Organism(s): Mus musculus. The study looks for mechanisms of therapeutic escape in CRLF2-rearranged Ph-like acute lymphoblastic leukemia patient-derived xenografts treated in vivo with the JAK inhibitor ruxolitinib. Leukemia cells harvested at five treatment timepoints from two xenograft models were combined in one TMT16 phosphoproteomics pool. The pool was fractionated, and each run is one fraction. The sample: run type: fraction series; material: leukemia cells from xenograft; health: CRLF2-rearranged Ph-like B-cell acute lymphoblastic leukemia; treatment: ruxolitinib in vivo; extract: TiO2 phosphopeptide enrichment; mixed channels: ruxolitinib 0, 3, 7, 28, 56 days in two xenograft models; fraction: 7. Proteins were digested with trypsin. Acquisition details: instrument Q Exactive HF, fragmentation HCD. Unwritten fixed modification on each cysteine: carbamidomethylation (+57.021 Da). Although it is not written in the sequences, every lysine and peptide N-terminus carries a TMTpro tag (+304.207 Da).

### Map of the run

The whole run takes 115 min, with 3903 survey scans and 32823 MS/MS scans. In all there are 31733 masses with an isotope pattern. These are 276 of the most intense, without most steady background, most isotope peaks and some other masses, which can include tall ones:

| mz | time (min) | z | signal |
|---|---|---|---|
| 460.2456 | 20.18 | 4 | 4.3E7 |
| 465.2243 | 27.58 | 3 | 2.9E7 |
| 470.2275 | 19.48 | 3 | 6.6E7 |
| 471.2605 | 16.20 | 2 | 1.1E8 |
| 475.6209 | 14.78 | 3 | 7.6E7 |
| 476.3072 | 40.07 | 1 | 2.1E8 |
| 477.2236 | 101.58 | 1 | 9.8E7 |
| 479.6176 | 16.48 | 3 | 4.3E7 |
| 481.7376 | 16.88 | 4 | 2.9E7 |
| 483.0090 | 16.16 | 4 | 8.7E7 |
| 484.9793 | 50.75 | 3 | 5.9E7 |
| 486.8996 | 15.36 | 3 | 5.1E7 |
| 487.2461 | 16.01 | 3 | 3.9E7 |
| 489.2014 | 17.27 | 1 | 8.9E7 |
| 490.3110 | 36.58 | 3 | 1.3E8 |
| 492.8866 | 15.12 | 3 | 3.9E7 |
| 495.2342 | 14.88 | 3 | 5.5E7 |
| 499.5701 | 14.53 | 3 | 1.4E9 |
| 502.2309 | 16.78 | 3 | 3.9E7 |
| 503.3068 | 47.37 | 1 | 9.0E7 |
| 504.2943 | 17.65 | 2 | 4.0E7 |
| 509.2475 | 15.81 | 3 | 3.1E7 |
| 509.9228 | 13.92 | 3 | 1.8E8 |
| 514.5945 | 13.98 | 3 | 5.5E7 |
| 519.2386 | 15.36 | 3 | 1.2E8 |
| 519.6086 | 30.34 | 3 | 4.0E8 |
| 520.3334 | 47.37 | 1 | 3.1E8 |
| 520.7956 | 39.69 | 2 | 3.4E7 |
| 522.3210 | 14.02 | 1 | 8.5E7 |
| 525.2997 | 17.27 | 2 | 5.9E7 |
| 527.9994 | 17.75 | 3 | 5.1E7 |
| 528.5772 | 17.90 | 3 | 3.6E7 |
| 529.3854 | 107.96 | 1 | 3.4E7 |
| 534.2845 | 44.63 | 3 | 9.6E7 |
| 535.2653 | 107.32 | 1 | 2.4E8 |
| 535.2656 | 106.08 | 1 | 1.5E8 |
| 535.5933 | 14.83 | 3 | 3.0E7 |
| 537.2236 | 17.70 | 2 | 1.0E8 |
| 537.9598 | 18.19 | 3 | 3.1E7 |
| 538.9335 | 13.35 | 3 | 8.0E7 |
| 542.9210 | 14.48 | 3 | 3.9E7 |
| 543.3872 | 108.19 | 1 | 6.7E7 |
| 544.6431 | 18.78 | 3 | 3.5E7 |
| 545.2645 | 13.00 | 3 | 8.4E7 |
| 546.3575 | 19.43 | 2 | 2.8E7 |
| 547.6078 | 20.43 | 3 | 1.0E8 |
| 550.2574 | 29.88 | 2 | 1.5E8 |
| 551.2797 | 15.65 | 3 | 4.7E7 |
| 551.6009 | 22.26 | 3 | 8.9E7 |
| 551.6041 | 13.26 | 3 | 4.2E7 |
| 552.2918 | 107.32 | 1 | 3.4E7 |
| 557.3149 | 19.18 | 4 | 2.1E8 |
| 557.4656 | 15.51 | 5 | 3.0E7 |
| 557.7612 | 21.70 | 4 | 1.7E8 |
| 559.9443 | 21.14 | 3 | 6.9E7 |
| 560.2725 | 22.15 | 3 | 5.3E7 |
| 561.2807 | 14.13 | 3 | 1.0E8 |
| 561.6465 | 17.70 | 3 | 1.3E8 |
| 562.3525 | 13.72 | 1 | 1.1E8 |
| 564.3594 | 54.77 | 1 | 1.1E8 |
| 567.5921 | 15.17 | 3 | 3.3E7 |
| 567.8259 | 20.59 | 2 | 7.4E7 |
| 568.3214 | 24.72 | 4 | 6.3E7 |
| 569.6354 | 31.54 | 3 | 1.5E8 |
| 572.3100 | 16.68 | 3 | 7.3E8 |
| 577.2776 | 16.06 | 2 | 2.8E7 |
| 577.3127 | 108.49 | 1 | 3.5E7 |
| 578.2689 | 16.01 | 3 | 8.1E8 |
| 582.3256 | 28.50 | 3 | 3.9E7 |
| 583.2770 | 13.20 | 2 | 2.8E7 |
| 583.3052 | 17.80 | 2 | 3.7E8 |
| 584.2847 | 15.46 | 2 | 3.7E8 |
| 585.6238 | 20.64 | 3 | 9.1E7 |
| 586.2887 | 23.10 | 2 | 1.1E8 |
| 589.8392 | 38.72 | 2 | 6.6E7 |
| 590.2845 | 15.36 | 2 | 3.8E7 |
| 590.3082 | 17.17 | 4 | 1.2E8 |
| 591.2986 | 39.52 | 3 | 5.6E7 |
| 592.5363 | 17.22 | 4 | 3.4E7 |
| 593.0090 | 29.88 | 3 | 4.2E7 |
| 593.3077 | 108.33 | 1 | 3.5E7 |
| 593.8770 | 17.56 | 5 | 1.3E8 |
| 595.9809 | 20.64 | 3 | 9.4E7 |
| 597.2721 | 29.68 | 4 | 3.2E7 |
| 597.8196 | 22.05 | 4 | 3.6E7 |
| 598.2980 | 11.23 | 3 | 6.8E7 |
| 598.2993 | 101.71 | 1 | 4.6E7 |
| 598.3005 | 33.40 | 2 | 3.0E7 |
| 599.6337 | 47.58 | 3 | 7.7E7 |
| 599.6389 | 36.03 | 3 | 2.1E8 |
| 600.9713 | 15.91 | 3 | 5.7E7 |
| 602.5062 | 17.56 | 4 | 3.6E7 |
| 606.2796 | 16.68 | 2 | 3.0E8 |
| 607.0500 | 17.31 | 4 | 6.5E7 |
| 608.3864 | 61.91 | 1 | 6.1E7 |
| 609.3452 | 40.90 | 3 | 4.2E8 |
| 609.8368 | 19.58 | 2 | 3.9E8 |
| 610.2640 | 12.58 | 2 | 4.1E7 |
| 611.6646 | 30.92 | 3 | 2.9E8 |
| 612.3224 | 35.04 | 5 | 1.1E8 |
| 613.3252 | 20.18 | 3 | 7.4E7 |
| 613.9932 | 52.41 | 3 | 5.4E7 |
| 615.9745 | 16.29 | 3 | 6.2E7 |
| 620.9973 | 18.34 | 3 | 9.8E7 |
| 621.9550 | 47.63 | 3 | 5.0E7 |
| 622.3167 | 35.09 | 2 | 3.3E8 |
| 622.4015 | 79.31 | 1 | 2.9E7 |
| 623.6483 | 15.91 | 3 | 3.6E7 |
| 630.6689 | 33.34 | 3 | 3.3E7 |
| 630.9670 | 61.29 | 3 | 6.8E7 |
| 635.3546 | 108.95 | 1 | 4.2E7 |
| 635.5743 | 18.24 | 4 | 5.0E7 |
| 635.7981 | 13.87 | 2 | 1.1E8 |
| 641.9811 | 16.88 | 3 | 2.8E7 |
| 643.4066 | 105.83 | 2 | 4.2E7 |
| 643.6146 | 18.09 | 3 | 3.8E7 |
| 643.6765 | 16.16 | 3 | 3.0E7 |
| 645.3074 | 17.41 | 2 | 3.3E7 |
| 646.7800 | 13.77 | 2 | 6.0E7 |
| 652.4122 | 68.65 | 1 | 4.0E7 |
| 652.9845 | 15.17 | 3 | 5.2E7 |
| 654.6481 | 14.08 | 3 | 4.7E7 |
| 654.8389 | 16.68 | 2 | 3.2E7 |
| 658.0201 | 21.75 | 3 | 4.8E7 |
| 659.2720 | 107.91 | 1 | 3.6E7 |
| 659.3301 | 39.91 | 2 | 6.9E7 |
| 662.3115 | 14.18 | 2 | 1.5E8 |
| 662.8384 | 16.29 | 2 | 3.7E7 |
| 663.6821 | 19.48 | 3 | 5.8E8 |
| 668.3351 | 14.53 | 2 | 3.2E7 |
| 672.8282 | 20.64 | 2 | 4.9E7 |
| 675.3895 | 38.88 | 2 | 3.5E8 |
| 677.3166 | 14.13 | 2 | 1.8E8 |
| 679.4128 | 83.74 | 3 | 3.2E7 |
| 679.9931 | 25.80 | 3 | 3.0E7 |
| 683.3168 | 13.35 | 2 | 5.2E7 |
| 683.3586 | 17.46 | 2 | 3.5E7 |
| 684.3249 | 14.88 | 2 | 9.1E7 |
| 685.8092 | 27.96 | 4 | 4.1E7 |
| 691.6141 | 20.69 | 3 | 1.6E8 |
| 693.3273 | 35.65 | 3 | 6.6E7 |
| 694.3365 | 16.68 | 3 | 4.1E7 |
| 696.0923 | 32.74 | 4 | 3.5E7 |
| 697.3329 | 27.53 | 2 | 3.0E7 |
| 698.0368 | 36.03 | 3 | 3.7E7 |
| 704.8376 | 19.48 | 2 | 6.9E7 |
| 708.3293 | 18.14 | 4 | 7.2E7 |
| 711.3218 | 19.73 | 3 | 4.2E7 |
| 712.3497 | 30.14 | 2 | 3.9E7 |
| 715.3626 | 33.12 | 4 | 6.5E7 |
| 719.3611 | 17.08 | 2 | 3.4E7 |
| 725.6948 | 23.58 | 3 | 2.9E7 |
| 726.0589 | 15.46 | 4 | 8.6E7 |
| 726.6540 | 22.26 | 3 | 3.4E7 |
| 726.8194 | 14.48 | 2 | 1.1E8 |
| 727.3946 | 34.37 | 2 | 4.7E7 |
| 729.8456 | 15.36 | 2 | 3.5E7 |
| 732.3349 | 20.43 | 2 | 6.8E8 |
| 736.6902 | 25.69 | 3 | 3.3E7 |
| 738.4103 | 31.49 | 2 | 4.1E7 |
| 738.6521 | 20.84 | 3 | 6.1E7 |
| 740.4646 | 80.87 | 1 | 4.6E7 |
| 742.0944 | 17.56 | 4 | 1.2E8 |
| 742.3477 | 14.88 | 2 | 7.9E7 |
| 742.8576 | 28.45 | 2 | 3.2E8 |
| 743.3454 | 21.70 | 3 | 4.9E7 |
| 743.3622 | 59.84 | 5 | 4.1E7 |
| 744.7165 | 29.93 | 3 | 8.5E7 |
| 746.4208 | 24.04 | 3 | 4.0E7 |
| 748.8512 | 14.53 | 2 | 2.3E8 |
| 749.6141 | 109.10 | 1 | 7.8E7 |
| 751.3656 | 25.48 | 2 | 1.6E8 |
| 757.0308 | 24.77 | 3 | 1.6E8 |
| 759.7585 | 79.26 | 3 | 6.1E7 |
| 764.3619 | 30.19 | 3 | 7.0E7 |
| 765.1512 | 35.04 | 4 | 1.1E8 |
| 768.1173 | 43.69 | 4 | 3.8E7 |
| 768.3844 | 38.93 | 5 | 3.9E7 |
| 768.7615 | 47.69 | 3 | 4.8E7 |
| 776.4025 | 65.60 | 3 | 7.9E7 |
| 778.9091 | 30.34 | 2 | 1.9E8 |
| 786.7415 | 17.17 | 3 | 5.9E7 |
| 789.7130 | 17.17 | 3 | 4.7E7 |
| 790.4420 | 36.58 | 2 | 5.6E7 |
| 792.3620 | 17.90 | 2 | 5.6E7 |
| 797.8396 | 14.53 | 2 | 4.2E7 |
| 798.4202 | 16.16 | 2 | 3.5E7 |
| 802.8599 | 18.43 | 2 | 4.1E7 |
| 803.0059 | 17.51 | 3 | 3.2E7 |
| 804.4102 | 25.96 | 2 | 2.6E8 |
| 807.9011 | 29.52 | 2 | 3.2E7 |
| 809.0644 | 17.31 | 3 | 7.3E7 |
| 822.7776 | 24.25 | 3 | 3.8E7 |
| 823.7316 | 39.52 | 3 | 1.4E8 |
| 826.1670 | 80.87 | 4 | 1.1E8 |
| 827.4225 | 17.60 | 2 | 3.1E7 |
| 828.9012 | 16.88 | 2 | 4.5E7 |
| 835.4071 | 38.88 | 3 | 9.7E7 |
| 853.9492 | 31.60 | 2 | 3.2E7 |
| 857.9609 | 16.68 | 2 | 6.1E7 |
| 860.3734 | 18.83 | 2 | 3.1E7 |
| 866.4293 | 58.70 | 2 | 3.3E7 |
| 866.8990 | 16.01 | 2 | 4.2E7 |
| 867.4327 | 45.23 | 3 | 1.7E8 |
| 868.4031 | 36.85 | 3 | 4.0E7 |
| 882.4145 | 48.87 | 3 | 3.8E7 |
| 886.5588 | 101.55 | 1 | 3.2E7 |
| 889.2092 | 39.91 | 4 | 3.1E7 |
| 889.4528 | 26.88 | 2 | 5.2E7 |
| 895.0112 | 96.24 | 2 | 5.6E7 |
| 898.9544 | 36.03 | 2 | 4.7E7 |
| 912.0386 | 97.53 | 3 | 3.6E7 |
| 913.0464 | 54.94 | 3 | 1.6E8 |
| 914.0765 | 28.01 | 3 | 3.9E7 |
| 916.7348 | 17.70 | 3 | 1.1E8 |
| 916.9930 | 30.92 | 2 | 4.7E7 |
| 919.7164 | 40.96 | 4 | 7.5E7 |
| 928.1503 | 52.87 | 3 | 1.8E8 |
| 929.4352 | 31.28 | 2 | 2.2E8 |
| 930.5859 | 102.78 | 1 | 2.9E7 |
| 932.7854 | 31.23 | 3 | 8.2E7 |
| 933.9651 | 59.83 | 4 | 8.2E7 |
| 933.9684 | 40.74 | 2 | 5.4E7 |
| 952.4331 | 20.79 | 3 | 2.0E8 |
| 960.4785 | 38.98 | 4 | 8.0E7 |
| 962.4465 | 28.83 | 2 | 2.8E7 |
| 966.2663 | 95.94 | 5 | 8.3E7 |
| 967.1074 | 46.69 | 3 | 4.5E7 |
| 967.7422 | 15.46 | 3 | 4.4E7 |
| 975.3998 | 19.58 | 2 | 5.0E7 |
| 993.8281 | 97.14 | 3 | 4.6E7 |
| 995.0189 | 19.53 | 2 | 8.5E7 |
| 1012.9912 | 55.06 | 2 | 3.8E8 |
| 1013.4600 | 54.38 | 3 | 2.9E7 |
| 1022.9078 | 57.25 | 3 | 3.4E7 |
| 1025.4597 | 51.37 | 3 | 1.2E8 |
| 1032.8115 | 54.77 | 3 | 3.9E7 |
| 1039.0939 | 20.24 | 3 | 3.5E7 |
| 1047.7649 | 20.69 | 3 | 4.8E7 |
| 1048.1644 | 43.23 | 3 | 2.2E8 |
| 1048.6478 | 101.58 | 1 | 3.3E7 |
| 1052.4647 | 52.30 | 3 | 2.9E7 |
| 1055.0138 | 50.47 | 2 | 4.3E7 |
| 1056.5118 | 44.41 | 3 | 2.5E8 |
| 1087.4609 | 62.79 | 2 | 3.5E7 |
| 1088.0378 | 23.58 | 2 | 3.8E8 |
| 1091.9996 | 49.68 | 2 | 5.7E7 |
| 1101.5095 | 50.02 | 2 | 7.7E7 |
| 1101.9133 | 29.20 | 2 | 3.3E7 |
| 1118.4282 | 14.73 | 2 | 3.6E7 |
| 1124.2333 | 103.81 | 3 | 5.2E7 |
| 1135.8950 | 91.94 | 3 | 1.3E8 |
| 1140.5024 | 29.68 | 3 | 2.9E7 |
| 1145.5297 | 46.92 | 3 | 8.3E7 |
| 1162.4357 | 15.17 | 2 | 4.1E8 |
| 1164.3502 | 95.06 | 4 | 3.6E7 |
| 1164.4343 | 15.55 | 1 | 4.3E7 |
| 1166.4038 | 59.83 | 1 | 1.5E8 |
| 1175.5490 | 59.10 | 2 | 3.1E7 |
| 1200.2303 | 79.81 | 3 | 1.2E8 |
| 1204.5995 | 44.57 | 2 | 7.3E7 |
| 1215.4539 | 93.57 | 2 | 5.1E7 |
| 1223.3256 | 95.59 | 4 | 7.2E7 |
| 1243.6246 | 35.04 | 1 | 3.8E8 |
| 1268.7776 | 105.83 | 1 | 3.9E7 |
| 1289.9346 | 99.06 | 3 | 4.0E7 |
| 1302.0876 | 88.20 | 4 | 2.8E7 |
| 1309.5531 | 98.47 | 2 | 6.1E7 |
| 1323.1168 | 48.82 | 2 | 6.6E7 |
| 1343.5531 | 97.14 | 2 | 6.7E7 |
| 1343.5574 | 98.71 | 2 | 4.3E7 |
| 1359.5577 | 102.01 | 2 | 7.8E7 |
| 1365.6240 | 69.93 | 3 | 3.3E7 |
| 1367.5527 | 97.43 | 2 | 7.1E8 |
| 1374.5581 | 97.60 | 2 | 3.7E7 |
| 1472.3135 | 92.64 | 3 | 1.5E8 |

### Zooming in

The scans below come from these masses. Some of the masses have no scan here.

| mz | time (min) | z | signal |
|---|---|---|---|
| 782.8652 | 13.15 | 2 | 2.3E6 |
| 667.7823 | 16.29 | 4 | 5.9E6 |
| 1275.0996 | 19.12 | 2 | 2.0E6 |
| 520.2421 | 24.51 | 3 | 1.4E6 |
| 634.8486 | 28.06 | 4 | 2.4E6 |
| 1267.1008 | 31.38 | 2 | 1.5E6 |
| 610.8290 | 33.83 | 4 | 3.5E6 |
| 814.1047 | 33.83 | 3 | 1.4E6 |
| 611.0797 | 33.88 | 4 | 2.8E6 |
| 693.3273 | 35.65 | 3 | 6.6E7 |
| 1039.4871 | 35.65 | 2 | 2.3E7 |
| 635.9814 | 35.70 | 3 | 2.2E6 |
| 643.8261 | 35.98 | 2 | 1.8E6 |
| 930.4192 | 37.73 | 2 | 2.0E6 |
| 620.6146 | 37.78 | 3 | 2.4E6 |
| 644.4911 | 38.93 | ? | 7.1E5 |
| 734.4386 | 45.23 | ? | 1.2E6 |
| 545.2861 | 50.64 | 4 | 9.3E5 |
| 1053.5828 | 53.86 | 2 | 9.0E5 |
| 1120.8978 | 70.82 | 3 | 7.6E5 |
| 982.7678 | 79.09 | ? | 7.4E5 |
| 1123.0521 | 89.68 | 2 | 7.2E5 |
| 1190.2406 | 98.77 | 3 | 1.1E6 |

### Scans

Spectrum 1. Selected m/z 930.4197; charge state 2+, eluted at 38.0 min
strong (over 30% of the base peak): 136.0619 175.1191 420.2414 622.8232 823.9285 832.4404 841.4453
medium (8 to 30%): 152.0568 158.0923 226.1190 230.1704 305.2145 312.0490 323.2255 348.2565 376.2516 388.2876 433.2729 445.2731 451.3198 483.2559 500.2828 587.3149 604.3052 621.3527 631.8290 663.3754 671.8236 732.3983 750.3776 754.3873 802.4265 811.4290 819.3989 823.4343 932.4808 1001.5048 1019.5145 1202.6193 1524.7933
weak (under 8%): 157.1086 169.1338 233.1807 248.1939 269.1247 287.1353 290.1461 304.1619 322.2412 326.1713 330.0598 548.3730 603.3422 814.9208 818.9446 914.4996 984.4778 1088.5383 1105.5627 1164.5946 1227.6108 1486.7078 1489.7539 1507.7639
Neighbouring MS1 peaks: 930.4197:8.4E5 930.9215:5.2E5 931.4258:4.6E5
Fragment matches: 175.1191 (y1 +R), 304.1619 (y2 +E), 500.2828 (y4 +PV), 587.3149 (y5 +S), 750.3776 (y6 +Y), 420.2414 (b1 +D), 663.3754 (b3 +SR), 157.1086 (y1-H2O), 158.0923 (y1-NH3), 287.1353 (y2-NH3), 483.2559 (y4-NH3), 819.3989 (y7-H3PO4), 932.4808 (y8-H3PO4), 732.3983 (b4-H3PO4), 326.1713 (PVE internal), 305.2145 (intact tag)
Candidates, best first:
- DSRS(ph)LS(ph)YSPVER	tentative
- DS(ph)RSLS(ph)YSPVER	tentative

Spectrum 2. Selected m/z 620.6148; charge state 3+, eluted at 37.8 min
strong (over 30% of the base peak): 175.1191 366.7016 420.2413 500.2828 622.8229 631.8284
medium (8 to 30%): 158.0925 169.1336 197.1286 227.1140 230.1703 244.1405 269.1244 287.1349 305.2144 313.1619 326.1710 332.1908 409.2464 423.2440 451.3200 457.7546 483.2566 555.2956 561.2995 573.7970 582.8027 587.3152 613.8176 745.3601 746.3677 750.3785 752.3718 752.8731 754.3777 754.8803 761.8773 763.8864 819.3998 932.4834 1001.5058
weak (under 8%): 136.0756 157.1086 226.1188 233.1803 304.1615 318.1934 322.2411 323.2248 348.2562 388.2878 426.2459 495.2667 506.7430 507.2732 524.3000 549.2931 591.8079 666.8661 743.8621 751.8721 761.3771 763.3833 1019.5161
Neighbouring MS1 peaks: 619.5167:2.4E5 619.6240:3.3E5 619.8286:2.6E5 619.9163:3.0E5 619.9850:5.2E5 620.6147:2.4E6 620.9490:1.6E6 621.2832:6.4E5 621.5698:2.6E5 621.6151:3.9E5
Fragment matches: 175.1191 (y1 +R), 304.1615 (y2 +E), 500.2828 (y4 +PV), 587.3152 (y5 +S), 750.3785 (y6 +Y), 420.2413 (b1 +D), 507.2732 (b2 +S), 332.1908 (b3 2+ +R), 157.1086 (y1-H2O), 158.0925 (y1-NH3), 287.1349 (y2-NH3), 483.2566 (y4-NH3), 819.3998 (y7-H3PO4), 932.4834 (y8-H3PO4), 366.7016 (b4-H3PO4 2+), 423.2440 (b5-H3PO4 2+), 506.7430 (b6-H3PO4 2+), 169.1336 (PV-CO internal), 197.1286 (PV internal), 244.1405 (SR internal), 326.1710 (PVE internal), 136.0756 (imm(Y)), 305.2144 (intact tag)
Candidates, best first:
- DSRS(ph)LS(ph)YSPVER	firm

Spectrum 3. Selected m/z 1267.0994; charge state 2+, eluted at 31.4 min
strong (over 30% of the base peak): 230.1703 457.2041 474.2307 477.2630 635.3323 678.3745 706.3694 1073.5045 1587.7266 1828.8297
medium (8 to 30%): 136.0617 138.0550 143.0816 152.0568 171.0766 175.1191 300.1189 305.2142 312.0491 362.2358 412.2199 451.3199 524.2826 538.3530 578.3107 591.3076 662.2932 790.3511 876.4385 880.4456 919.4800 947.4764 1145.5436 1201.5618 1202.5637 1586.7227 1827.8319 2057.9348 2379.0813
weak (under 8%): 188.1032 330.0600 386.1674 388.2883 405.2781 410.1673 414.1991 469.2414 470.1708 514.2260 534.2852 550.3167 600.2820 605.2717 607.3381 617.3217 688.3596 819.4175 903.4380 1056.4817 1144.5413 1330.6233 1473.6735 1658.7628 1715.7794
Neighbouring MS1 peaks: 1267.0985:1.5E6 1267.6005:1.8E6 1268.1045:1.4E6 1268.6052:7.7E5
Fragment matches: 175.1191 (y1 +R), 474.2307 (y4 +P(ox)GE), 605.2717 (y5 +M), 662.2932 (y6 +G), 790.3511 (y7 +Q), 903.4380 (y8 +L), 1073.5045 (y10 +P(ox)G), 1144.5413 (y11 +A), 1201.5618 (y12 +G), 1473.6735 (y15 +GSQ), 1586.7227 (y16 +P(ox)), 1827.8319 (y19 +P(ox)GA), 362.2358 (b1 +G), 477.2630 (b2 +D), 578.3107 (b3 +T), 635.3323 (b4 +G), 706.3694 (b5 +A), 819.4175 (b6 +P(ox)), 876.4385 (b7 +G), 947.4764 (b8 +A), 457.2041 (y4-NH3), 1056.4817 (y10-NH3), 617.3217 (b4-H2O), 688.3596 (b5-H2O), 550.3167 (a3), 607.3381 (a4), 678.3745 (a5), 919.4800 (a8), 143.0816 (P(ox)G-CO internal), 171.0766 (P(ox)G internal), 300.1189 (P(ox)GE internal), 386.1674 (P(ox)GSQ internal), 412.2199 (P(ox)GLQ internal), 469.2414 (P(ox)GLQG internal), 514.2260 (P(ox)GSQGA internal), 600.2820 (P(ox)GLQGM internal), 305.2142 (intact tag), 1145.5436 (y11 iso1), 1202.5637 (y12 iso1)
Candidates, best first:
- GDTGAP(ox)GAP(ox)GSQGAP(ox)GLQGMP(ox)GER	fair

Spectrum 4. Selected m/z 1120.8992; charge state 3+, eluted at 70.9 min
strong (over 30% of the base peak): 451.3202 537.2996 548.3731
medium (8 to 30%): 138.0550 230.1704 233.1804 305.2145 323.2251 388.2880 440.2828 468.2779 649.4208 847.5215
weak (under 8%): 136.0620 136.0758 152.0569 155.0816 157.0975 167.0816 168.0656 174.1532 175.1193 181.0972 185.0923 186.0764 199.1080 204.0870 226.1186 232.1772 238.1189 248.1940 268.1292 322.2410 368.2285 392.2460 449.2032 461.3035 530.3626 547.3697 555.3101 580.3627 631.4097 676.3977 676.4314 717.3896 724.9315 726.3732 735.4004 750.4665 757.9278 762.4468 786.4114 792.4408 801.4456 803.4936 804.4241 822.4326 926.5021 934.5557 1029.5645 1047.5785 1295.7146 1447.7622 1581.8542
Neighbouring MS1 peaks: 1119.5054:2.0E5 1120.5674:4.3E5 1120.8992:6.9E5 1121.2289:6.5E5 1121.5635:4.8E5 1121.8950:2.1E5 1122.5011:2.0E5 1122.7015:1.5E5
Fragment matches: 451.3202 (y1 +K), 548.3731 (y2 +P), 649.4208 (y3 +T), 750.4665 (y4 +T), 847.5215 (y5 +P), 934.5557 (y6 +S), 1295.7146 (y9 +PTY), 468.2779 (b1 +Y), 555.3101 (b2 +S), 530.3626 (y2-H2O), 631.4097 (y3-H2O), 537.2996 (b2-H2O), 735.4004 (b4-H2O), 822.4326 (b5-H3PO4), 676.3977 (b7-H3PO4 2+), 757.9278 (b8-H3PO4 2+), 801.4456 (b9-H3PO4 2+), 440.2828 (a1), 157.0975 (SP-CO internal), 167.0816 (SP-H2O internal), 181.0972 (PT-H2O internal), 185.0923 (SP internal), 199.1080 (PT internal), 449.2032 (YSPT internal), 136.0758 (imm(Y)), 305.2145 (intact tag)
Candidates, best first:
- YSPTS(ph)PKYSPTS(ph)PTYSPTTPK as its M+1 isotope	tentative
- YS(ph)PTSPKYSPTS(ph)PTYSPTTPK as its M+1 isotope	speculative
- YSPT(ph)SPKYSPTS(ph)PTYSPTTPK as its M+1 isotope	speculative

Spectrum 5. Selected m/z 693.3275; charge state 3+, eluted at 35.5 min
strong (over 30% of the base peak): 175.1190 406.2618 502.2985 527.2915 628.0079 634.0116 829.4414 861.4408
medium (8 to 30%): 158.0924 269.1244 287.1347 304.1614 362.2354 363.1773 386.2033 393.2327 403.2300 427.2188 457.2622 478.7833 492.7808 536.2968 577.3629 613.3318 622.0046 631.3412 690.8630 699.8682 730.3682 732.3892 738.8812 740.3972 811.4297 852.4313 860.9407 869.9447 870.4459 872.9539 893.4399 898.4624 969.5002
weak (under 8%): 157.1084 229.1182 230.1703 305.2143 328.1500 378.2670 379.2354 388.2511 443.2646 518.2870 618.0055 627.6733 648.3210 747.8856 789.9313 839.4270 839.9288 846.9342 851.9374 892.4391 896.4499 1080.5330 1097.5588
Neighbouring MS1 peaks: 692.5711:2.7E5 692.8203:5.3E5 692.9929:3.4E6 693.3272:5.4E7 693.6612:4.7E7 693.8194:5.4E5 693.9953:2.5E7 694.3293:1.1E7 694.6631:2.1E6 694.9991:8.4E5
Fragment matches: 175.1190 (y1 +R), 304.1614 (y2 +E), 403.2300 (y3 +V), 502.2985 (y4 +V), 631.3412 (y5 +E), 732.3892 (y6 +T), 829.4414 (y7 +P), 406.2618 (b1 +T), 157.1084 (y1-H2O), 158.0924 (y1-NH3), 287.1347 (y2-NH3), 386.2033 (y3-NH3), 613.3318 (y5-H2O), 811.4297 (y7-H2O), 898.4624 (y8-H3PO4), 969.5002 (y9-H3PO4), 1097.5588 (y10-H3PO4), 393.2327 (b5-H3PO4 2+), 457.2622 (b6-H3PO4 2+), 492.7808 (b7-H3PO4 2+), 378.2670 (a1), 229.1182 (EV internal), 328.1500 (PTE internal), 427.2188 (PTEV internal), 305.2143 (intact tag)
Candidates, best first:
- TPGS(ph)RQAS(ph)PTEVVER	tentative
- T(ph)PGSRQAS(ph)PTEVVER	tentative

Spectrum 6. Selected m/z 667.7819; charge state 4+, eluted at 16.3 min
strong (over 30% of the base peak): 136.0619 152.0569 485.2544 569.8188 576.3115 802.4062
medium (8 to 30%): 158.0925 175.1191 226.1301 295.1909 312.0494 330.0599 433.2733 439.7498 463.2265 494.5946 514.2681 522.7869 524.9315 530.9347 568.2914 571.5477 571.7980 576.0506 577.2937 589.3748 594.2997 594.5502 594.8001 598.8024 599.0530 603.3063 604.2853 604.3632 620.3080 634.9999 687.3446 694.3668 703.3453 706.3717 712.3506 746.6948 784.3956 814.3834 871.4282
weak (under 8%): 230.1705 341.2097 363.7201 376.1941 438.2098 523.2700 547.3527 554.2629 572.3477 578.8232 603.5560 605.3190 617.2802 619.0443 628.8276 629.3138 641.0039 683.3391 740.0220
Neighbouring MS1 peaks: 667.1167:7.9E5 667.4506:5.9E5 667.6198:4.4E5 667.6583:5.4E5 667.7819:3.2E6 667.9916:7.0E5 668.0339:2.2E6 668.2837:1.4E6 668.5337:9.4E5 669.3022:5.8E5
Fragment matches: no assignments
Candidates, best first: unassigned

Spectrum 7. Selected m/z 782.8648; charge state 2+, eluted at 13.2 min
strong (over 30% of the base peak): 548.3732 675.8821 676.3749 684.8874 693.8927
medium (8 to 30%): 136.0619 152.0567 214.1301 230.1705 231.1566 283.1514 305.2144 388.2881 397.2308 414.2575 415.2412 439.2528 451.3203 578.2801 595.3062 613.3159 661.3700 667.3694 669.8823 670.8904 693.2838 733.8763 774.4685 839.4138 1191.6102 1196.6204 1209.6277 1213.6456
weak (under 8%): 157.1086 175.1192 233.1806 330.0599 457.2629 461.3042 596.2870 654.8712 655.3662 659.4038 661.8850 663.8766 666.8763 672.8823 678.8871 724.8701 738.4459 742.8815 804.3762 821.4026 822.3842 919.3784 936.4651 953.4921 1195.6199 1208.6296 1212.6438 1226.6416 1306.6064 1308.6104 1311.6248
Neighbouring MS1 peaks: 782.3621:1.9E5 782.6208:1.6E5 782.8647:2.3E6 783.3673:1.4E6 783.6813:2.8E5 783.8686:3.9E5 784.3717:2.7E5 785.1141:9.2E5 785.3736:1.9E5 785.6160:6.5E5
Fragment matches: no assignments
Candidates, best first: not identified

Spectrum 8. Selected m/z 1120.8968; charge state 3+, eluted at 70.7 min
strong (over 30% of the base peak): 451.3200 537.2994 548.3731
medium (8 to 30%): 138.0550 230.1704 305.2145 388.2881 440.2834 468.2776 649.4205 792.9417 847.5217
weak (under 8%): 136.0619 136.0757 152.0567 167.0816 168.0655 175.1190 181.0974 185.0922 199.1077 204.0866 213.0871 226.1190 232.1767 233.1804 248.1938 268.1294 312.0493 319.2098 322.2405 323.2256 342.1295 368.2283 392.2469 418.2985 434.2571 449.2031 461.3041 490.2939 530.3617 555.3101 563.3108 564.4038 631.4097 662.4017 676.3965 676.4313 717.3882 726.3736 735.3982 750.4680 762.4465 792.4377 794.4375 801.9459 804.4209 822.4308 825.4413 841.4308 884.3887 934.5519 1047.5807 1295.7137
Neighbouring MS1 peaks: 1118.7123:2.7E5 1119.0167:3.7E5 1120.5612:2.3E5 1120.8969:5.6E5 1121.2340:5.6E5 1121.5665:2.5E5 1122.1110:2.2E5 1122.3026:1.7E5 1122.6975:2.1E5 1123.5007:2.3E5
Fragment matches: 451.3200 (y1 +K), 548.3731 (y2 +P), 649.4205 (y3 +T), 750.4680 (y4 +T), 847.5217 (y5 +P), 934.5519 (y6 +S), 1295.7137 (y9 +PTY), 468.2776 (b1 +Y), 555.3101 (b2 +S), 530.3617 (y2-H2O), 631.4097 (y3-H2O), 825.4413 (y13-H3PO4 2+), 537.2994 (b2-H2O), 735.3982 (b4-H2O), 822.4308 (b5-H3PO4), 676.3965 (b7-H3PO4 2+), 841.4308 (b9-H3PO4 2+), 440.2834 (a1), 167.0816 (SP-H2O internal), 181.0974 (PT-H2O internal), 185.0922 (SP internal), 199.1077 (PT internal), 449.2031 (SPTY internal), 136.0757 (imm(Y)), 305.2145 (intact tag)
Candidates, best first:
- YSPTS(ph)PKYS(ph)PTSPTYSPTTPK as its M+1 isotope	tentative
- YS(ph)PTSPKYS(ph)PTSPTYSPTTPK as its M+1 isotope	speculative
- YSPT(ph)SPKYS(ph)PTSPTYSPTTPK as its M+1 isotope	speculative

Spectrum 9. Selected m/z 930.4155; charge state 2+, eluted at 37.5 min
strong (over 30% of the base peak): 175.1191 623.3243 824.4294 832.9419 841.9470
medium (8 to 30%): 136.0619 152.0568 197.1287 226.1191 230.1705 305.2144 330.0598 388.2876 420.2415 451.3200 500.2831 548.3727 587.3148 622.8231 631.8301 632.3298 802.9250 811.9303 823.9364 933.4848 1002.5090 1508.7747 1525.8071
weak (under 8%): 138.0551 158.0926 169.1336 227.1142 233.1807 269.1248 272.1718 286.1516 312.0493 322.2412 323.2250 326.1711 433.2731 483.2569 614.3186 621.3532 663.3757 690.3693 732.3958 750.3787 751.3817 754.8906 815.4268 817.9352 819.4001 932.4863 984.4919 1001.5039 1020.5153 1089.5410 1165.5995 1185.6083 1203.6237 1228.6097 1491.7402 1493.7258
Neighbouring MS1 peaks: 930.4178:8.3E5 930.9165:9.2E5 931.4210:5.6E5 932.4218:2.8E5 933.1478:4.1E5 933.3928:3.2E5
The same neutral mass as scan 2, at another charge and at about the same time. The peaks in common include scan 2's b1, y1, y4, y5 and y6.
Fragment matches: 175.1191 (y1 +R), 500.2831 (y4 +PVE), 587.3148 (y5 +S), 750.3787 (y6 +Y), 420.2415 (b1 +D), 663.3757 (b3 +SR), 158.0926 (y1-NH3), 286.1516 (y2-H2O), 483.2569 (y4-NH3), 819.4001 (y7-H3PO4), 932.4863 (y8-H3PO4), 732.3958 (b4-H3PO4), 305.2144 (intact tag)
Candidates, best first:
- DSRS(ph)LS(ph)YSPVER	good
- DS(ph)RSLS(ph)YSPVER	speculative

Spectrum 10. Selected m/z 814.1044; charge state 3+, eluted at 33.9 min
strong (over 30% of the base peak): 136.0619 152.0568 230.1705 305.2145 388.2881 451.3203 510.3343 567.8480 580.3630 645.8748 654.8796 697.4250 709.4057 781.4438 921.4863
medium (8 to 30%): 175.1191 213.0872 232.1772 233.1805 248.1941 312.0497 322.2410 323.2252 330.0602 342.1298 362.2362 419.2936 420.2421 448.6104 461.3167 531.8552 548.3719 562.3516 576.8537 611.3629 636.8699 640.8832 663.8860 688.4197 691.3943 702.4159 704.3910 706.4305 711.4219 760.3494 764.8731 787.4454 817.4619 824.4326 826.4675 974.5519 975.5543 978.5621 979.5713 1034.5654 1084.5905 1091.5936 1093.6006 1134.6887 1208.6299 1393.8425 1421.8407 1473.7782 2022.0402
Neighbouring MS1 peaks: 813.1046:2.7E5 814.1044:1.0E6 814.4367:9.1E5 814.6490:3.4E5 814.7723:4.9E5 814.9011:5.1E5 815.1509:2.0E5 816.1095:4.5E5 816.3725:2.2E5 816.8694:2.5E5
Fragment matches: 451.3203 (y1 +K), 580.3630 (y2 +E), 709.4057 (y3 +E), 824.4326 (y4 +D), 921.4863 (y5 +P), 1034.5654 (y6 +I), 1208.6299 (y8 +SS), 461.3167 (b1 +R), 562.3516 (y2-H2O), 691.3943 (y3-H2O), 510.3343 (b4-H3PO4 2+), 1134.6887 (b5-H3PO4), 567.8480 (b5-H3PO4 2+), 611.3629 (b6-H3PO4 2+), 654.8796 (b7-H3PO4 2+), 1421.8407 (b8-H3PO4), 711.4219 (b8-H3PO4 2+), 817.4619 (b10-H3PO4 2+), 781.4438 (parent-H3PO4 3+), 213.0872 (PD internal), 342.1298 (PDE internal), 305.2145 (intact tag)
Candidates, best first:
- RKGS(ph)DSSIPDEEK	firm

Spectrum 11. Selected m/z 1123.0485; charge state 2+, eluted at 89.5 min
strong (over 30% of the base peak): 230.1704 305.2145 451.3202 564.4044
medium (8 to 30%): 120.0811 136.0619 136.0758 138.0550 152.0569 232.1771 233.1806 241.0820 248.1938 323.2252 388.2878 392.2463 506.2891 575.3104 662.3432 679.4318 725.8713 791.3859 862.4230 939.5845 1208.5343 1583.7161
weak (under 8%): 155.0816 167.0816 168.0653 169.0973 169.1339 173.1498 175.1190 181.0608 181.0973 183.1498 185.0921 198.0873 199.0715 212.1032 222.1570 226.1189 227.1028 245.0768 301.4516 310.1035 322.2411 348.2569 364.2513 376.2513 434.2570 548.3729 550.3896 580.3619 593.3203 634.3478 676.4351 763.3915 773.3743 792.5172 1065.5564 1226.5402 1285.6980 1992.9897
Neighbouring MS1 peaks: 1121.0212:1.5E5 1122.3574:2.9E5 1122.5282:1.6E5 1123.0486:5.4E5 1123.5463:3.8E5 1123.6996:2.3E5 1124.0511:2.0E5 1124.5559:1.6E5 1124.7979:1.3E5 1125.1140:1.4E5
Fragment matches: 451.3202 (y1 +K), 564.4044 (y2 +L), 679.4318 (y3 +D), 792.5172 (y4 +L), 939.5845 (y5 +F), 1285.6980 (y9), 392.2463 (b1 +S), 506.2891 (b2 +N), 593.3203 (b3 +S), 634.3478 (y9-H2O 2+), 575.3104 (b3-H2O), 662.3432 (b4-H3PO4), 791.3859 (b5-H3PO4), 862.4230 (b6-H3PO4), 1208.5343 (b10-H3PO4), 1583.7161 (b13-H3PO4), 364.2513 (a1), 120.0811 (imm(F)), 305.2145 (intact tag)
Candidates, best first:
- SNSS(ph)EASSGDFLDLK	good
- SNS(ph)SEASSGDFLDLK	speculative

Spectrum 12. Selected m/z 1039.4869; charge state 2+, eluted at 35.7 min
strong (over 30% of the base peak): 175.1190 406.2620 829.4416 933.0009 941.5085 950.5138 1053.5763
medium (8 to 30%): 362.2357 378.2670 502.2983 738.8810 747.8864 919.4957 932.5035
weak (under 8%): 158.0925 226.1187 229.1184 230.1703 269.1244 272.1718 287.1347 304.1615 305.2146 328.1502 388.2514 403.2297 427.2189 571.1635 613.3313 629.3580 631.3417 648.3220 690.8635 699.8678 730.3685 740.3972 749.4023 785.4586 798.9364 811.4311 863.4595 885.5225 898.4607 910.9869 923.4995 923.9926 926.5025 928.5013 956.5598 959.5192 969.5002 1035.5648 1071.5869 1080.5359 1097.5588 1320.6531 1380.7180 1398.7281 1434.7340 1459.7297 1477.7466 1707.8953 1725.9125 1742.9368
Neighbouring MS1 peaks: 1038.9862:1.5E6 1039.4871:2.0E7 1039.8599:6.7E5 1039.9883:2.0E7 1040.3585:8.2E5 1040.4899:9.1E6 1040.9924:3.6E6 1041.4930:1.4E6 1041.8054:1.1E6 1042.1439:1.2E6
Fragment matches: 175.1190 (y1 +R), 304.1615 (y2 +E), 403.2297 (y3 +V), 502.2983 (y4 +V), 631.3417 (y5 +E), 829.4416 (y7 +PT), 158.0925 (y1-NH3), 287.1347 (y2-NH3), 613.3313 (y5-H2O), 811.4311 (y7-H2O), 898.4607 (y8-H3PO4), 969.5002 (y9-H3PO4), 1097.5588 (y10-H3PO4), 747.8864 (y14-H3PO4 2+), 629.3580 (b4-H3PO4), 785.4586 (b5-H3PO4), 328.1502 (PTE internal), 427.2189 (PTEV internal), 305.2146 (intact tag)
Candidates, best first:
- T(ph)PGSRQAS(ph)PTEVVER	tentative
- TPGS(ph)RQAS(ph)PTEVVER	tentative
- T(ph)PGSRQASPT(ph)EVVER	speculative
- TPGS(ph)RQASPT(ph)EVVER	speculative

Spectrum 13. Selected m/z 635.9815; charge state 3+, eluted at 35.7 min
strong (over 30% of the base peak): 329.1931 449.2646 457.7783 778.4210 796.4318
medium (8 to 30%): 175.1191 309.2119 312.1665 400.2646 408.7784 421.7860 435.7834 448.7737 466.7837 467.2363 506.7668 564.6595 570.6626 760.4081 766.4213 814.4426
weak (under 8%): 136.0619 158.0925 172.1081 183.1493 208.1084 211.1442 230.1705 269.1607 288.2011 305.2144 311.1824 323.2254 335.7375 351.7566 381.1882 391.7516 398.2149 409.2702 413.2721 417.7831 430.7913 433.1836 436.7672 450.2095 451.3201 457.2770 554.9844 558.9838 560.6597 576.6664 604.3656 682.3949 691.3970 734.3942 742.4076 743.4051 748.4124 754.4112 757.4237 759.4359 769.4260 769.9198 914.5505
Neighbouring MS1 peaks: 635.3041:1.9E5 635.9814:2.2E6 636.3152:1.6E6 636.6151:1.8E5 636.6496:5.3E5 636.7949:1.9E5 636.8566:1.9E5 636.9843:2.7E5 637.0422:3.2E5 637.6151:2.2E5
Fragment matches: 175.1191 (y1 +R), 329.1931 (y3 +PG), 309.2119 (b2 2+ +RR), 506.7668 (b5 2+ +IS(ph)D), 158.0925 (y1-NH3), 311.1824 (y3-H2O), 312.1665 (y3-NH3), 398.2149 (y4-H3PO4), 796.4318 (y8-H3PO4), 400.2646 (b4-H3PO4 2+), 914.5505 (b5-H3PO4), 457.7783 (b5-H3PO4 2+), 183.1493 (PL-CO internal), 211.1442 (PL internal), 305.2144 (intact tag)
Candidates, best first:
- RRIS(ph)DPLTSS(ph)PGR	good

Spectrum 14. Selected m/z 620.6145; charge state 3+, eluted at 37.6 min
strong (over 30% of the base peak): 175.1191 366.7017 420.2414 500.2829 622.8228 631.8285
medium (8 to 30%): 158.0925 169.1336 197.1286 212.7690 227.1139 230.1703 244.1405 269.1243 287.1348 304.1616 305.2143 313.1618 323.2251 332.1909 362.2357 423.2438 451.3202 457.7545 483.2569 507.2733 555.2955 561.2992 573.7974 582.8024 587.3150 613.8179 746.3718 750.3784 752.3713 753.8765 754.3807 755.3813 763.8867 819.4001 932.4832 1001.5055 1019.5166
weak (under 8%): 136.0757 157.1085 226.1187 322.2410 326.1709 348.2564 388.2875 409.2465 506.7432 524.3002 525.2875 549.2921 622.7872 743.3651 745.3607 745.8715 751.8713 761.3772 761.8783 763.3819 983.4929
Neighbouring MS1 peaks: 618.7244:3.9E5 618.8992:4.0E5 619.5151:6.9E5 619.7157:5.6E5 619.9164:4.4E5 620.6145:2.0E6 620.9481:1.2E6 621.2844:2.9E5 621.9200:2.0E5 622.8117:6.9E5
Same precursor as scan 2 and at about the same time. Shared peaks include that scan's b1, b2, b3 2+, y1, y2, y4, y5 and y6.
Fragment matches: 175.1191 (y1 +R), 304.1616 (y2 +E), 500.2829 (y4 +PV), 587.3150 (y5 +S), 750.3784 (y6 +Y), 420.2414 (b1 +D), 507.2733 (b2 +S), 332.1909 (b3 2+ +R), 157.1085 (y1-H2O), 158.0925 (y1-NH3), 287.1348 (y2-NH3), 483.2569 (y4-NH3), 819.4001 (y7-H3PO4), 932.4832 (y8-H3PO4), 366.7017 (b4-H3PO4 2+), 423.2438 (b5-H3PO4 2+), 506.7432 (b6-H3PO4 2+), 169.1336 (PV-CO internal), 197.1286 (PV internal), 244.1405 (SR internal), 326.1709 (PVE internal), 136.0757 (imm(Y)), 305.2143 (intact tag)
Candidates, best first:
- DSRS(ph)LS(ph)YSPVER	firm

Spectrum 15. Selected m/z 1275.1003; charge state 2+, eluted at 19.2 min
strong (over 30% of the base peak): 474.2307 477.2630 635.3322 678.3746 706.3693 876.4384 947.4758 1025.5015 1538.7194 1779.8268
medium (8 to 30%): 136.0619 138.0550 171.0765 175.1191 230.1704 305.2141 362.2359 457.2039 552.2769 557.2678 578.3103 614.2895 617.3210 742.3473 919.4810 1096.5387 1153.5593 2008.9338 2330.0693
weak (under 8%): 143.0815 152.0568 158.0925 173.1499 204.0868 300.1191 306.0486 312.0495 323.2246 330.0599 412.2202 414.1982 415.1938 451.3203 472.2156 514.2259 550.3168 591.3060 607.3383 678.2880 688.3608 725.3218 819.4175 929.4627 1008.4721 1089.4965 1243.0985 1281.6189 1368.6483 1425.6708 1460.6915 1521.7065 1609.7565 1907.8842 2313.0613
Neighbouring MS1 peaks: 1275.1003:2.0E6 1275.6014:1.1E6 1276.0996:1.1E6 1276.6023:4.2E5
Fragment matches: 175.1191 (y1 +R), 474.2307 (y4 +P(ox)GE), 678.2880 (y6 +GM(ox)), 1089.4965 (y10), 362.2359 (b1 +G), 477.2630 (b2 +D), 578.3103 (b3 +T), 635.3322 (b4 +G), 706.3693 (b5 +A), 819.4175 (b6 +P(ox)), 876.4384 (b7 +G), 947.4758 (b8 +A), 1460.6915 (b14), 158.0925 (y1-NH3), 457.2039 (y4-NH3), 557.2678 (y5-CH4SO), 614.2895 (y6-CH4SO), 742.3473 (y7-CH4SO), 1025.5015 (y10-CH4SO), 1096.5387 (y11-CH4SO), 1153.5593 (y12-CH4SO), 1281.6189 (y13-CH4SO), 1368.6483 (y14-CH4SO), 1425.6708 (y15-CH4SO), 1538.7194 (y16-CH4SO), 1609.7565 (y17-CH4SO), 1779.8268 (y19-CH4SO), 1907.8842 (y21-CH4SO), 2008.9338 (y22-CH4SO), 617.3210 (b4-H2O), 688.3608 (b5-H2O), 929.4627 (b8-H2O), 550.3168 (a3), 607.3383 (a4), 678.3746 (a5), 919.4810 (a8), 1243.0985 (parent-CH4SO 2+), 143.0815 (P(ox)G-CO internal), 171.0765 (P(ox)G internal), 300.1191 (P(ox)GE internal), 412.2202 (P(ox)GLQ internal), 514.2259 (P(ox)GSQGA internal), 305.2141 (intact tag)
Candidates, best first:
- GDTGAP(ox)GAP(ox)GSQGAP(ox)GLQGM(ox)P(ox)GER	fair

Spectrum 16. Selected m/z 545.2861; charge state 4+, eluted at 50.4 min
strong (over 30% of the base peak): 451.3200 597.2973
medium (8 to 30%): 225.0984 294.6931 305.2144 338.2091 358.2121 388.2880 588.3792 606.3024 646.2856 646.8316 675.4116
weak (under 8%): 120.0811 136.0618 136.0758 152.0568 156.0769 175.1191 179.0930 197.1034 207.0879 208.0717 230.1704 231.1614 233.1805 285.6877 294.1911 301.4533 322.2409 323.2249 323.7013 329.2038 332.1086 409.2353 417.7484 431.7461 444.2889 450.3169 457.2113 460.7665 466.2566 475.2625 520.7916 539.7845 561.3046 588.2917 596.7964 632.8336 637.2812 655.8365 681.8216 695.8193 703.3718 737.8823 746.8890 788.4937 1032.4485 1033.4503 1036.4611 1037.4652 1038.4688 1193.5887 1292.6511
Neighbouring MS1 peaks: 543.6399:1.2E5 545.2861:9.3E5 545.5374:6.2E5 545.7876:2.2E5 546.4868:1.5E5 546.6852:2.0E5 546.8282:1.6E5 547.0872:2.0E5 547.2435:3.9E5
Fragment matches: 451.3200 (y1 +K), 588.3792 (y2 +H), 294.6931 (y2 2+), 675.4116 (y3 +S), 338.2091 (y3 2+), 788.4937 (y4 +I), 444.2889 (y5 2+ +V), 231.1614 (b1 2+ +R), 323.7013 (b3 2+ +QG), 646.2856 (b8 2+), 695.8193 (b9 2+ +V), 329.2038 (y3-H2O 2+), 358.2121 (b4-H3PO4 2+), 431.7461 (b5-H3PO4 2+), 475.2625 (b6-H3PO4 2+), 539.7845 (b7-H3PO4 2+), 1193.5887 (b8-H3PO4), 597.2973 (b8-H3PO4 2+), 637.2812 (b8-H2O 2+), 1292.6511 (b9-H3PO4), 646.8316 (b9-H3PO4 2+), 703.3718 (b10-H3PO4 2+), 746.8890 (b11-H3PO4 2+), 520.7916 (parent-H3PO4 4+), 197.1034 (SH-CO internal), 207.0879 (SH-H2O internal), 225.0984 (SH internal), 332.1086 (SED internal), 120.0811 (imm(F)), 305.2144 (intact tag)
Candidates, best first:
- RQGS(ph)FSEDVISHK	firm

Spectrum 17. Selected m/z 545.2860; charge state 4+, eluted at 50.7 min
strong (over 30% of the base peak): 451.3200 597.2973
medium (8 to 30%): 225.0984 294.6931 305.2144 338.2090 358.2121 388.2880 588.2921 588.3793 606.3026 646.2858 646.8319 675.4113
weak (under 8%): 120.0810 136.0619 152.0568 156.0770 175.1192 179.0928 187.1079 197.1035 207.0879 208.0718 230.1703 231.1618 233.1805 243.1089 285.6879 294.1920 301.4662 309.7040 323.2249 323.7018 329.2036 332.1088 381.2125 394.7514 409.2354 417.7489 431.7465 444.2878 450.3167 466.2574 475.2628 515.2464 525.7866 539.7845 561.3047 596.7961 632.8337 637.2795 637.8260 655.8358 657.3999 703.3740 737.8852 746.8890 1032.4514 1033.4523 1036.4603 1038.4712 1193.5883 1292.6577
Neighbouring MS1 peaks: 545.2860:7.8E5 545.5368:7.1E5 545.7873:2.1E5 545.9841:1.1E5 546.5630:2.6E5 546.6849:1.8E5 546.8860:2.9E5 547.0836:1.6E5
The same precursor as scan 16 and at about the same time. Recurring here: that scan's b3 2+, b8 2+, y1, y2, y2 2+, y3, y3 2+ and y5 2+.
Fragment matches: 451.3200 (y1 +K), 588.3793 (y2 +H), 294.6931 (y2 2+), 675.4113 (y3 +S), 338.2090 (y3 2+), 394.7514 (y4 2+ +I), 444.2878 (y5 2+ +V), 231.1618 (b1 2+ +R), 323.7018 (b3 2+ +QG), 646.2858 (b8 2+), 657.3999 (y3-H2O), 329.2036 (y3-H2O 2+), 358.2121 (b4-H3PO4 2+), 431.7465 (b5-H3PO4 2+), 475.2628 (b6-H3PO4 2+), 515.2464 (b6-H2O 2+), 539.7845 (b7-H3PO4 2+), 1193.5883 (b8-H3PO4), 597.2973 (b8-H3PO4 2+), 637.2795 (b8-H2O 2+), 1292.6577 (b9-H3PO4), 646.8319 (b9-H3PO4 2+), 703.3740 (b10-H3PO4 2+), 746.8890 (b11-H3PO4 2+), 197.1035 (SH-CO internal), 207.0879 (SH-H2O internal), 225.0984 (SH internal), 332.1088 (SED internal), 120.0810 (imm(F)), 305.2144 (intact tag)
Candidates, best first:
- RQGS(ph)FSEDVISHK	firm

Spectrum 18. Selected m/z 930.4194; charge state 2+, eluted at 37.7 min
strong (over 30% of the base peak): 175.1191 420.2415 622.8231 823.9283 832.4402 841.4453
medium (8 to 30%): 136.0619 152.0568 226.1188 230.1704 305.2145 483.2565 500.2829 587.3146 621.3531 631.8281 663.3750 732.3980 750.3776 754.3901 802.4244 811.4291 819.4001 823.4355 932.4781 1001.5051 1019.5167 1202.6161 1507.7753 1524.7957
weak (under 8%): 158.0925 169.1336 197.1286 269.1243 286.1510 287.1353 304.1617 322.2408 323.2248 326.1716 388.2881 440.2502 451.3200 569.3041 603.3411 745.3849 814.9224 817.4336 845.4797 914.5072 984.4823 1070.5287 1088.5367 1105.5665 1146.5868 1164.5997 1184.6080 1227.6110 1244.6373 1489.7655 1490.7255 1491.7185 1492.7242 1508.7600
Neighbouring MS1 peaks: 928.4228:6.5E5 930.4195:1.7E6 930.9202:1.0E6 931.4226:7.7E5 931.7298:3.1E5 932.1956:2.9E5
The same neutral mass as scan 2, in a different charge state and at about the same time. A modification may sit on another residue here, which would move the fragments between the two sites. Shared peaks include scan 2's b1, y1, y2, y4, y5 and y6.
Fragment matches: 175.1191 (y1 +R), 304.1617 (y2 +E), 500.2829 (y4 +PV), 587.3146 (y5 +S), 750.3776 (y6 +Y), 420.2415 (b1 +D), 158.0925 (y1-NH3), 286.1510 (y2-H2O), 287.1353 (y2-NH3), 483.2565 (y4-NH3), 569.3041 (y5-H2O), 819.4001 (y7-H3PO4), 932.4781 (y8-H3PO4), 1019.5167 (y9-H3PO4), 732.3980 (b4-H3PO4), 845.4797 (b5-H3PO4), 326.1716 (PVE internal), 305.2145 (intact tag)
Candidates, best first:
- DS(ph)RSLS(ph)YSPVER	tentative
- DSRS(ph)LS(ph)YSPVER	tentative

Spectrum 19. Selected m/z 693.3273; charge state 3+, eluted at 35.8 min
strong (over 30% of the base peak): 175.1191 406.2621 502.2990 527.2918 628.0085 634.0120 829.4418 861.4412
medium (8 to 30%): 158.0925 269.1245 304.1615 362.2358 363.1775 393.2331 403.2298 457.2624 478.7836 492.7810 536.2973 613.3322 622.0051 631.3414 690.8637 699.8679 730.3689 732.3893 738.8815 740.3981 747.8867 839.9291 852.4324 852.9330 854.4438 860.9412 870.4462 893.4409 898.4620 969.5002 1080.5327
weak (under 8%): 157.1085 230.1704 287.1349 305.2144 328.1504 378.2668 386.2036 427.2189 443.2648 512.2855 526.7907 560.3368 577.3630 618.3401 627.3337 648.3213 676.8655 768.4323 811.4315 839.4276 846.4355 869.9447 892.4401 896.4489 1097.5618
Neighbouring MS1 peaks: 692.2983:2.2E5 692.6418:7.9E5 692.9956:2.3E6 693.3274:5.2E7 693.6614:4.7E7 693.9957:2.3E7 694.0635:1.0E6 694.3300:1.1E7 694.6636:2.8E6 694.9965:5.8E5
Fragment matches: 175.1191 (y1 +R), 304.1615 (y2 +E), 403.2298 (y3 +V), 502.2990 (y4 +V), 631.3414 (y5 +E), 732.3893 (y6 +T), 829.4418 (y7 +P), 406.2621 (b1 +T), 560.3368 (b3 +PG), 157.1085 (y1-H2O), 158.0925 (y1-NH3), 287.1349 (y2-NH3), 386.2036 (y3-NH3), 613.3322 (y5-H2O), 811.4315 (y7-H2O), 898.4620 (y8-H3PO4), 969.5002 (y9-H3PO4), 1097.5618 (y10-H3PO4), 627.3337 (y11-H3PO4 2+), 393.2331 (b5-H3PO4 2+), 457.2624 (b6-H3PO4 2+), 492.7810 (b7-H3PO4 2+), 378.2668 (a1), 328.1504 (PTE internal), 427.2189 (PTEV internal), 305.2144 (intact tag)
Candidates, best first:
- TPGS(ph)RQAS(ph)PTEVVER	good

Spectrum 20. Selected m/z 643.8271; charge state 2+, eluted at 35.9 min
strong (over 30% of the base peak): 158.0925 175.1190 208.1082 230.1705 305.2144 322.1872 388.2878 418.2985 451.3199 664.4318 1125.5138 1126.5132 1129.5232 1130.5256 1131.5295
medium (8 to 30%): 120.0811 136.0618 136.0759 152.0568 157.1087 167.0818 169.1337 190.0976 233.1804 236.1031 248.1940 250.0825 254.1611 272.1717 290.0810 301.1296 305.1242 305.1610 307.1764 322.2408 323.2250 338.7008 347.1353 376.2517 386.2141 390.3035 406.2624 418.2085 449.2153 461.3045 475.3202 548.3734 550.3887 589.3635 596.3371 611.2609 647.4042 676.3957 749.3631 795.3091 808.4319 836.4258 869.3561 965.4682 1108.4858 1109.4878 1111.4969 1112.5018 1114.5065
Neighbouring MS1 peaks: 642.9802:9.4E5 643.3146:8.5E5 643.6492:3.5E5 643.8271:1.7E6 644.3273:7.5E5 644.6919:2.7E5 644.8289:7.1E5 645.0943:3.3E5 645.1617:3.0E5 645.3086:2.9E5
Fragment matches: 175.1190 (y1 +R), 322.1872 (y2 +F), 611.2609 (y4 +CE), 869.3561 (y7 +GNS), 418.2985 (b1 +L), 475.3202 (b2 +G), 589.3635 (b3 +N), 676.3957 (b4 +S), 836.4258 (b5 +C), 965.4682 (b6 +E), 157.1087 (y1-H2O), 158.0925 (y1-NH3), 305.1610 (y2-NH3), 795.3091 (y6-NH3), 390.3035 (a1), 808.4319 (a5), 120.0811 (imm(F)), 305.2144 (intact tag)
Candidates, best first:
- LGNSCEFR	firm

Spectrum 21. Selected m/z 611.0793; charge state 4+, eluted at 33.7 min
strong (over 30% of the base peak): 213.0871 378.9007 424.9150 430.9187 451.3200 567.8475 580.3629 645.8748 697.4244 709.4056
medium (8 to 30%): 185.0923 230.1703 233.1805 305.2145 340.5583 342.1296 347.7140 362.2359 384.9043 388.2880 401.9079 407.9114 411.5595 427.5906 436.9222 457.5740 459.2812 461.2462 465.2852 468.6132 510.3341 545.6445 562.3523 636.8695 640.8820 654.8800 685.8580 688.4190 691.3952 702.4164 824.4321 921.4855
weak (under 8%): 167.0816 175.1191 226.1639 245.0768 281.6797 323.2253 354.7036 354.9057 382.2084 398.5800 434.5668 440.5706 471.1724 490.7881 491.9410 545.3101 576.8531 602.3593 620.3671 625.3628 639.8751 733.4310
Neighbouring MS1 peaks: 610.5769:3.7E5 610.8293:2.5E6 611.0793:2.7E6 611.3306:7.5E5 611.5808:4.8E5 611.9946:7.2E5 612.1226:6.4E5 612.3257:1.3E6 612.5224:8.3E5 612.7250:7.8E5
Fragment matches: 451.3200 (y1 +K), 226.1639 (y1 2+), 580.3629 (y2 +E), 709.4056 (y3 +E), 824.4321 (y4 +D), 921.4855 (y5 +P), 461.2462 (y5 2+), 411.5595 (b5 3+), 440.5706 (b6 3+ +S), 562.3523 (y2-H2O), 281.6797 (y2-H2O 2+), 691.3952 (y3-H2O), 510.3341 (b4-H3PO4 2+), 567.8475 (b5-H3PO4 2+), 654.8800 (b7-H3PO4 2+), 342.1296 (PDE internal), 471.1724 (PDEE internal), 305.2145 (intact tag)
Candidates, best first:
- RKGS(ph)DSSIPDEEK as its M+1 isotope	tentative
- RKGSDSS(ph)IPDEEK as its M+1 isotope	speculative

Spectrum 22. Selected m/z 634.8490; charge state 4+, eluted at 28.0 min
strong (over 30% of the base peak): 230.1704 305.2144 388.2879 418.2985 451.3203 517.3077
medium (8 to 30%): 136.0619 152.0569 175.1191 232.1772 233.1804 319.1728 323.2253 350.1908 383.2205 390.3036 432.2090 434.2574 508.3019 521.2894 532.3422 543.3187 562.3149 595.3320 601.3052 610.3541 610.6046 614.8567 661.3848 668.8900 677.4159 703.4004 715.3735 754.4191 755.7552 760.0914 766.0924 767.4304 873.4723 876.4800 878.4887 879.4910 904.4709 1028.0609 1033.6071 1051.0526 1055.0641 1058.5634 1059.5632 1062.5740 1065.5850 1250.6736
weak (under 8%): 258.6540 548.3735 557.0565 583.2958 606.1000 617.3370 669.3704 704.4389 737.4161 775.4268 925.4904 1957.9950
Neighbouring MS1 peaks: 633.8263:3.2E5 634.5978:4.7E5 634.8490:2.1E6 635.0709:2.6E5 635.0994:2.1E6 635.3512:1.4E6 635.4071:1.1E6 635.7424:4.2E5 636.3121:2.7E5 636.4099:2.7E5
Fragment matches: 451.3203 (y1 +K), 1033.6071 (y6), 517.3077 (y6 2+), 418.2985 (b1 +I), 532.3422 (b2 +N), 661.3848 (b3 +E), 775.4268 (b4 +N), 904.4709 (b5 +E), 668.8900 (b6 2+ +K), 704.4389 (y3-NH3), 508.3019 (y6-H2O 2+), 703.4004 (b7-H3PO4 2+), 390.3036 (a1), 876.4800 (a5), 610.3541 (parent-H3PO4 4+), 583.2958 (PSQNR internal), 305.2144 (intact tag), 610.6046 (parent-H3PO4 4+ iso1)
Candidates, best first:
- INENEKS(ph)PSQNRK	firm

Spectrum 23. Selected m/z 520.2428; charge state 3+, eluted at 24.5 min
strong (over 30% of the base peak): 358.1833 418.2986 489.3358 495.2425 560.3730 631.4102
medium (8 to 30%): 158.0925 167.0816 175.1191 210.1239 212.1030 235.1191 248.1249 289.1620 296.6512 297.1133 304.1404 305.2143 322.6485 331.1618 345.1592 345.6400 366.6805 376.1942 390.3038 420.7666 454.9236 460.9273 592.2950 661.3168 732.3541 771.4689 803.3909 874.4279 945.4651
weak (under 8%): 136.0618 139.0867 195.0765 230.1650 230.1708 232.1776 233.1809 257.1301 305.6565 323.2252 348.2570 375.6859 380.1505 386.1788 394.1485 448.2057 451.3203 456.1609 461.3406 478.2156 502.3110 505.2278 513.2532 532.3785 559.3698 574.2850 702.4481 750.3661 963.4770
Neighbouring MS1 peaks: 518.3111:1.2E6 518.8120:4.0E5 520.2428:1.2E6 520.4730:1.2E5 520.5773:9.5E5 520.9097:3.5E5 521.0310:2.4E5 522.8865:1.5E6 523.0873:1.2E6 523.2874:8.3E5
Fragment matches: 175.1191 (y1 +R), 289.1620 (y2 +N), 376.1942 (y3 +S), 394.1485 (y6 2+ +S(ph)PM(ox)), 158.0925 (y1-NH3), 358.1833 (y3-H2O), 505.2278 (y4-H2O), 345.1592 (y6-H3PO4 2+), 305.2143 (intact tag)
Candidates, best first:
- SRSHS(ph)PM(ox)SNR	fair
- SRSHSPM(ox)S(ph)NR	speculative

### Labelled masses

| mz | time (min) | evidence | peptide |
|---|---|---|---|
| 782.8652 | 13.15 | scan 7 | unassigned |
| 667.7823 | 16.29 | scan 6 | unassigned |
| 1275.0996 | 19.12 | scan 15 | GDTGAP(ox)GAP(ox)GSQGAP(ox)GLQGM(ox)P(ox)GER (uncertain) |
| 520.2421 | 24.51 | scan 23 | SRSHS(ph)PM(ox)SNR (site uncertain) |
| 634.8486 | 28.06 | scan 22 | INENEKS(ph)PSQNRK |
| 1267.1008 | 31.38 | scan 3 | GDTGAP(ox)GAP(ox)GSQGAP(ox)GLQGMP(ox)GER (uncertain) |
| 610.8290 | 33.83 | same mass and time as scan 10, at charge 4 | RKGS(ph)DSSIPDEEK |
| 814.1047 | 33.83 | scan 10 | RKGS(ph)DSSIPDEEK |
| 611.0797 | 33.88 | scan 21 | RKGS(ph)DSSIPDEEK as its M+1 isotope (site uncertain) |
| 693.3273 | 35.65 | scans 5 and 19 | TPGS(ph)RQAS(ph)PTEVVER |
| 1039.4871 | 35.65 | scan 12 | T(ph)PGSRQAS(ph)PTEVVER (site uncertain) |
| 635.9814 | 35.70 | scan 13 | RRIS(ph)DPLTSS(ph)PGR |
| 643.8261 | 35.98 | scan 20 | LGNSCEFR |
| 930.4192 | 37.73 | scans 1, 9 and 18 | DSRS(ph)LS(ph)YSPVER (site uncertain) |
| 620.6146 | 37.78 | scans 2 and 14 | DSRS(ph)LS(ph)YSPVER |
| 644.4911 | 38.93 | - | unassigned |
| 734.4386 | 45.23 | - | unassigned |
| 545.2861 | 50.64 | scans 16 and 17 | RQGS(ph)FSEDVISHK |
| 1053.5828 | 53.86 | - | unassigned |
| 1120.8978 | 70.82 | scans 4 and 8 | YSPTS(ph)PKYSPTS(ph)PTYSPTTPK as its M+1 isotope (site uncertain) |
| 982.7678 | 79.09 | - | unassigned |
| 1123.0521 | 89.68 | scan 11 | SNSS(ph)EASSGDFLDLK (site uncertain) |
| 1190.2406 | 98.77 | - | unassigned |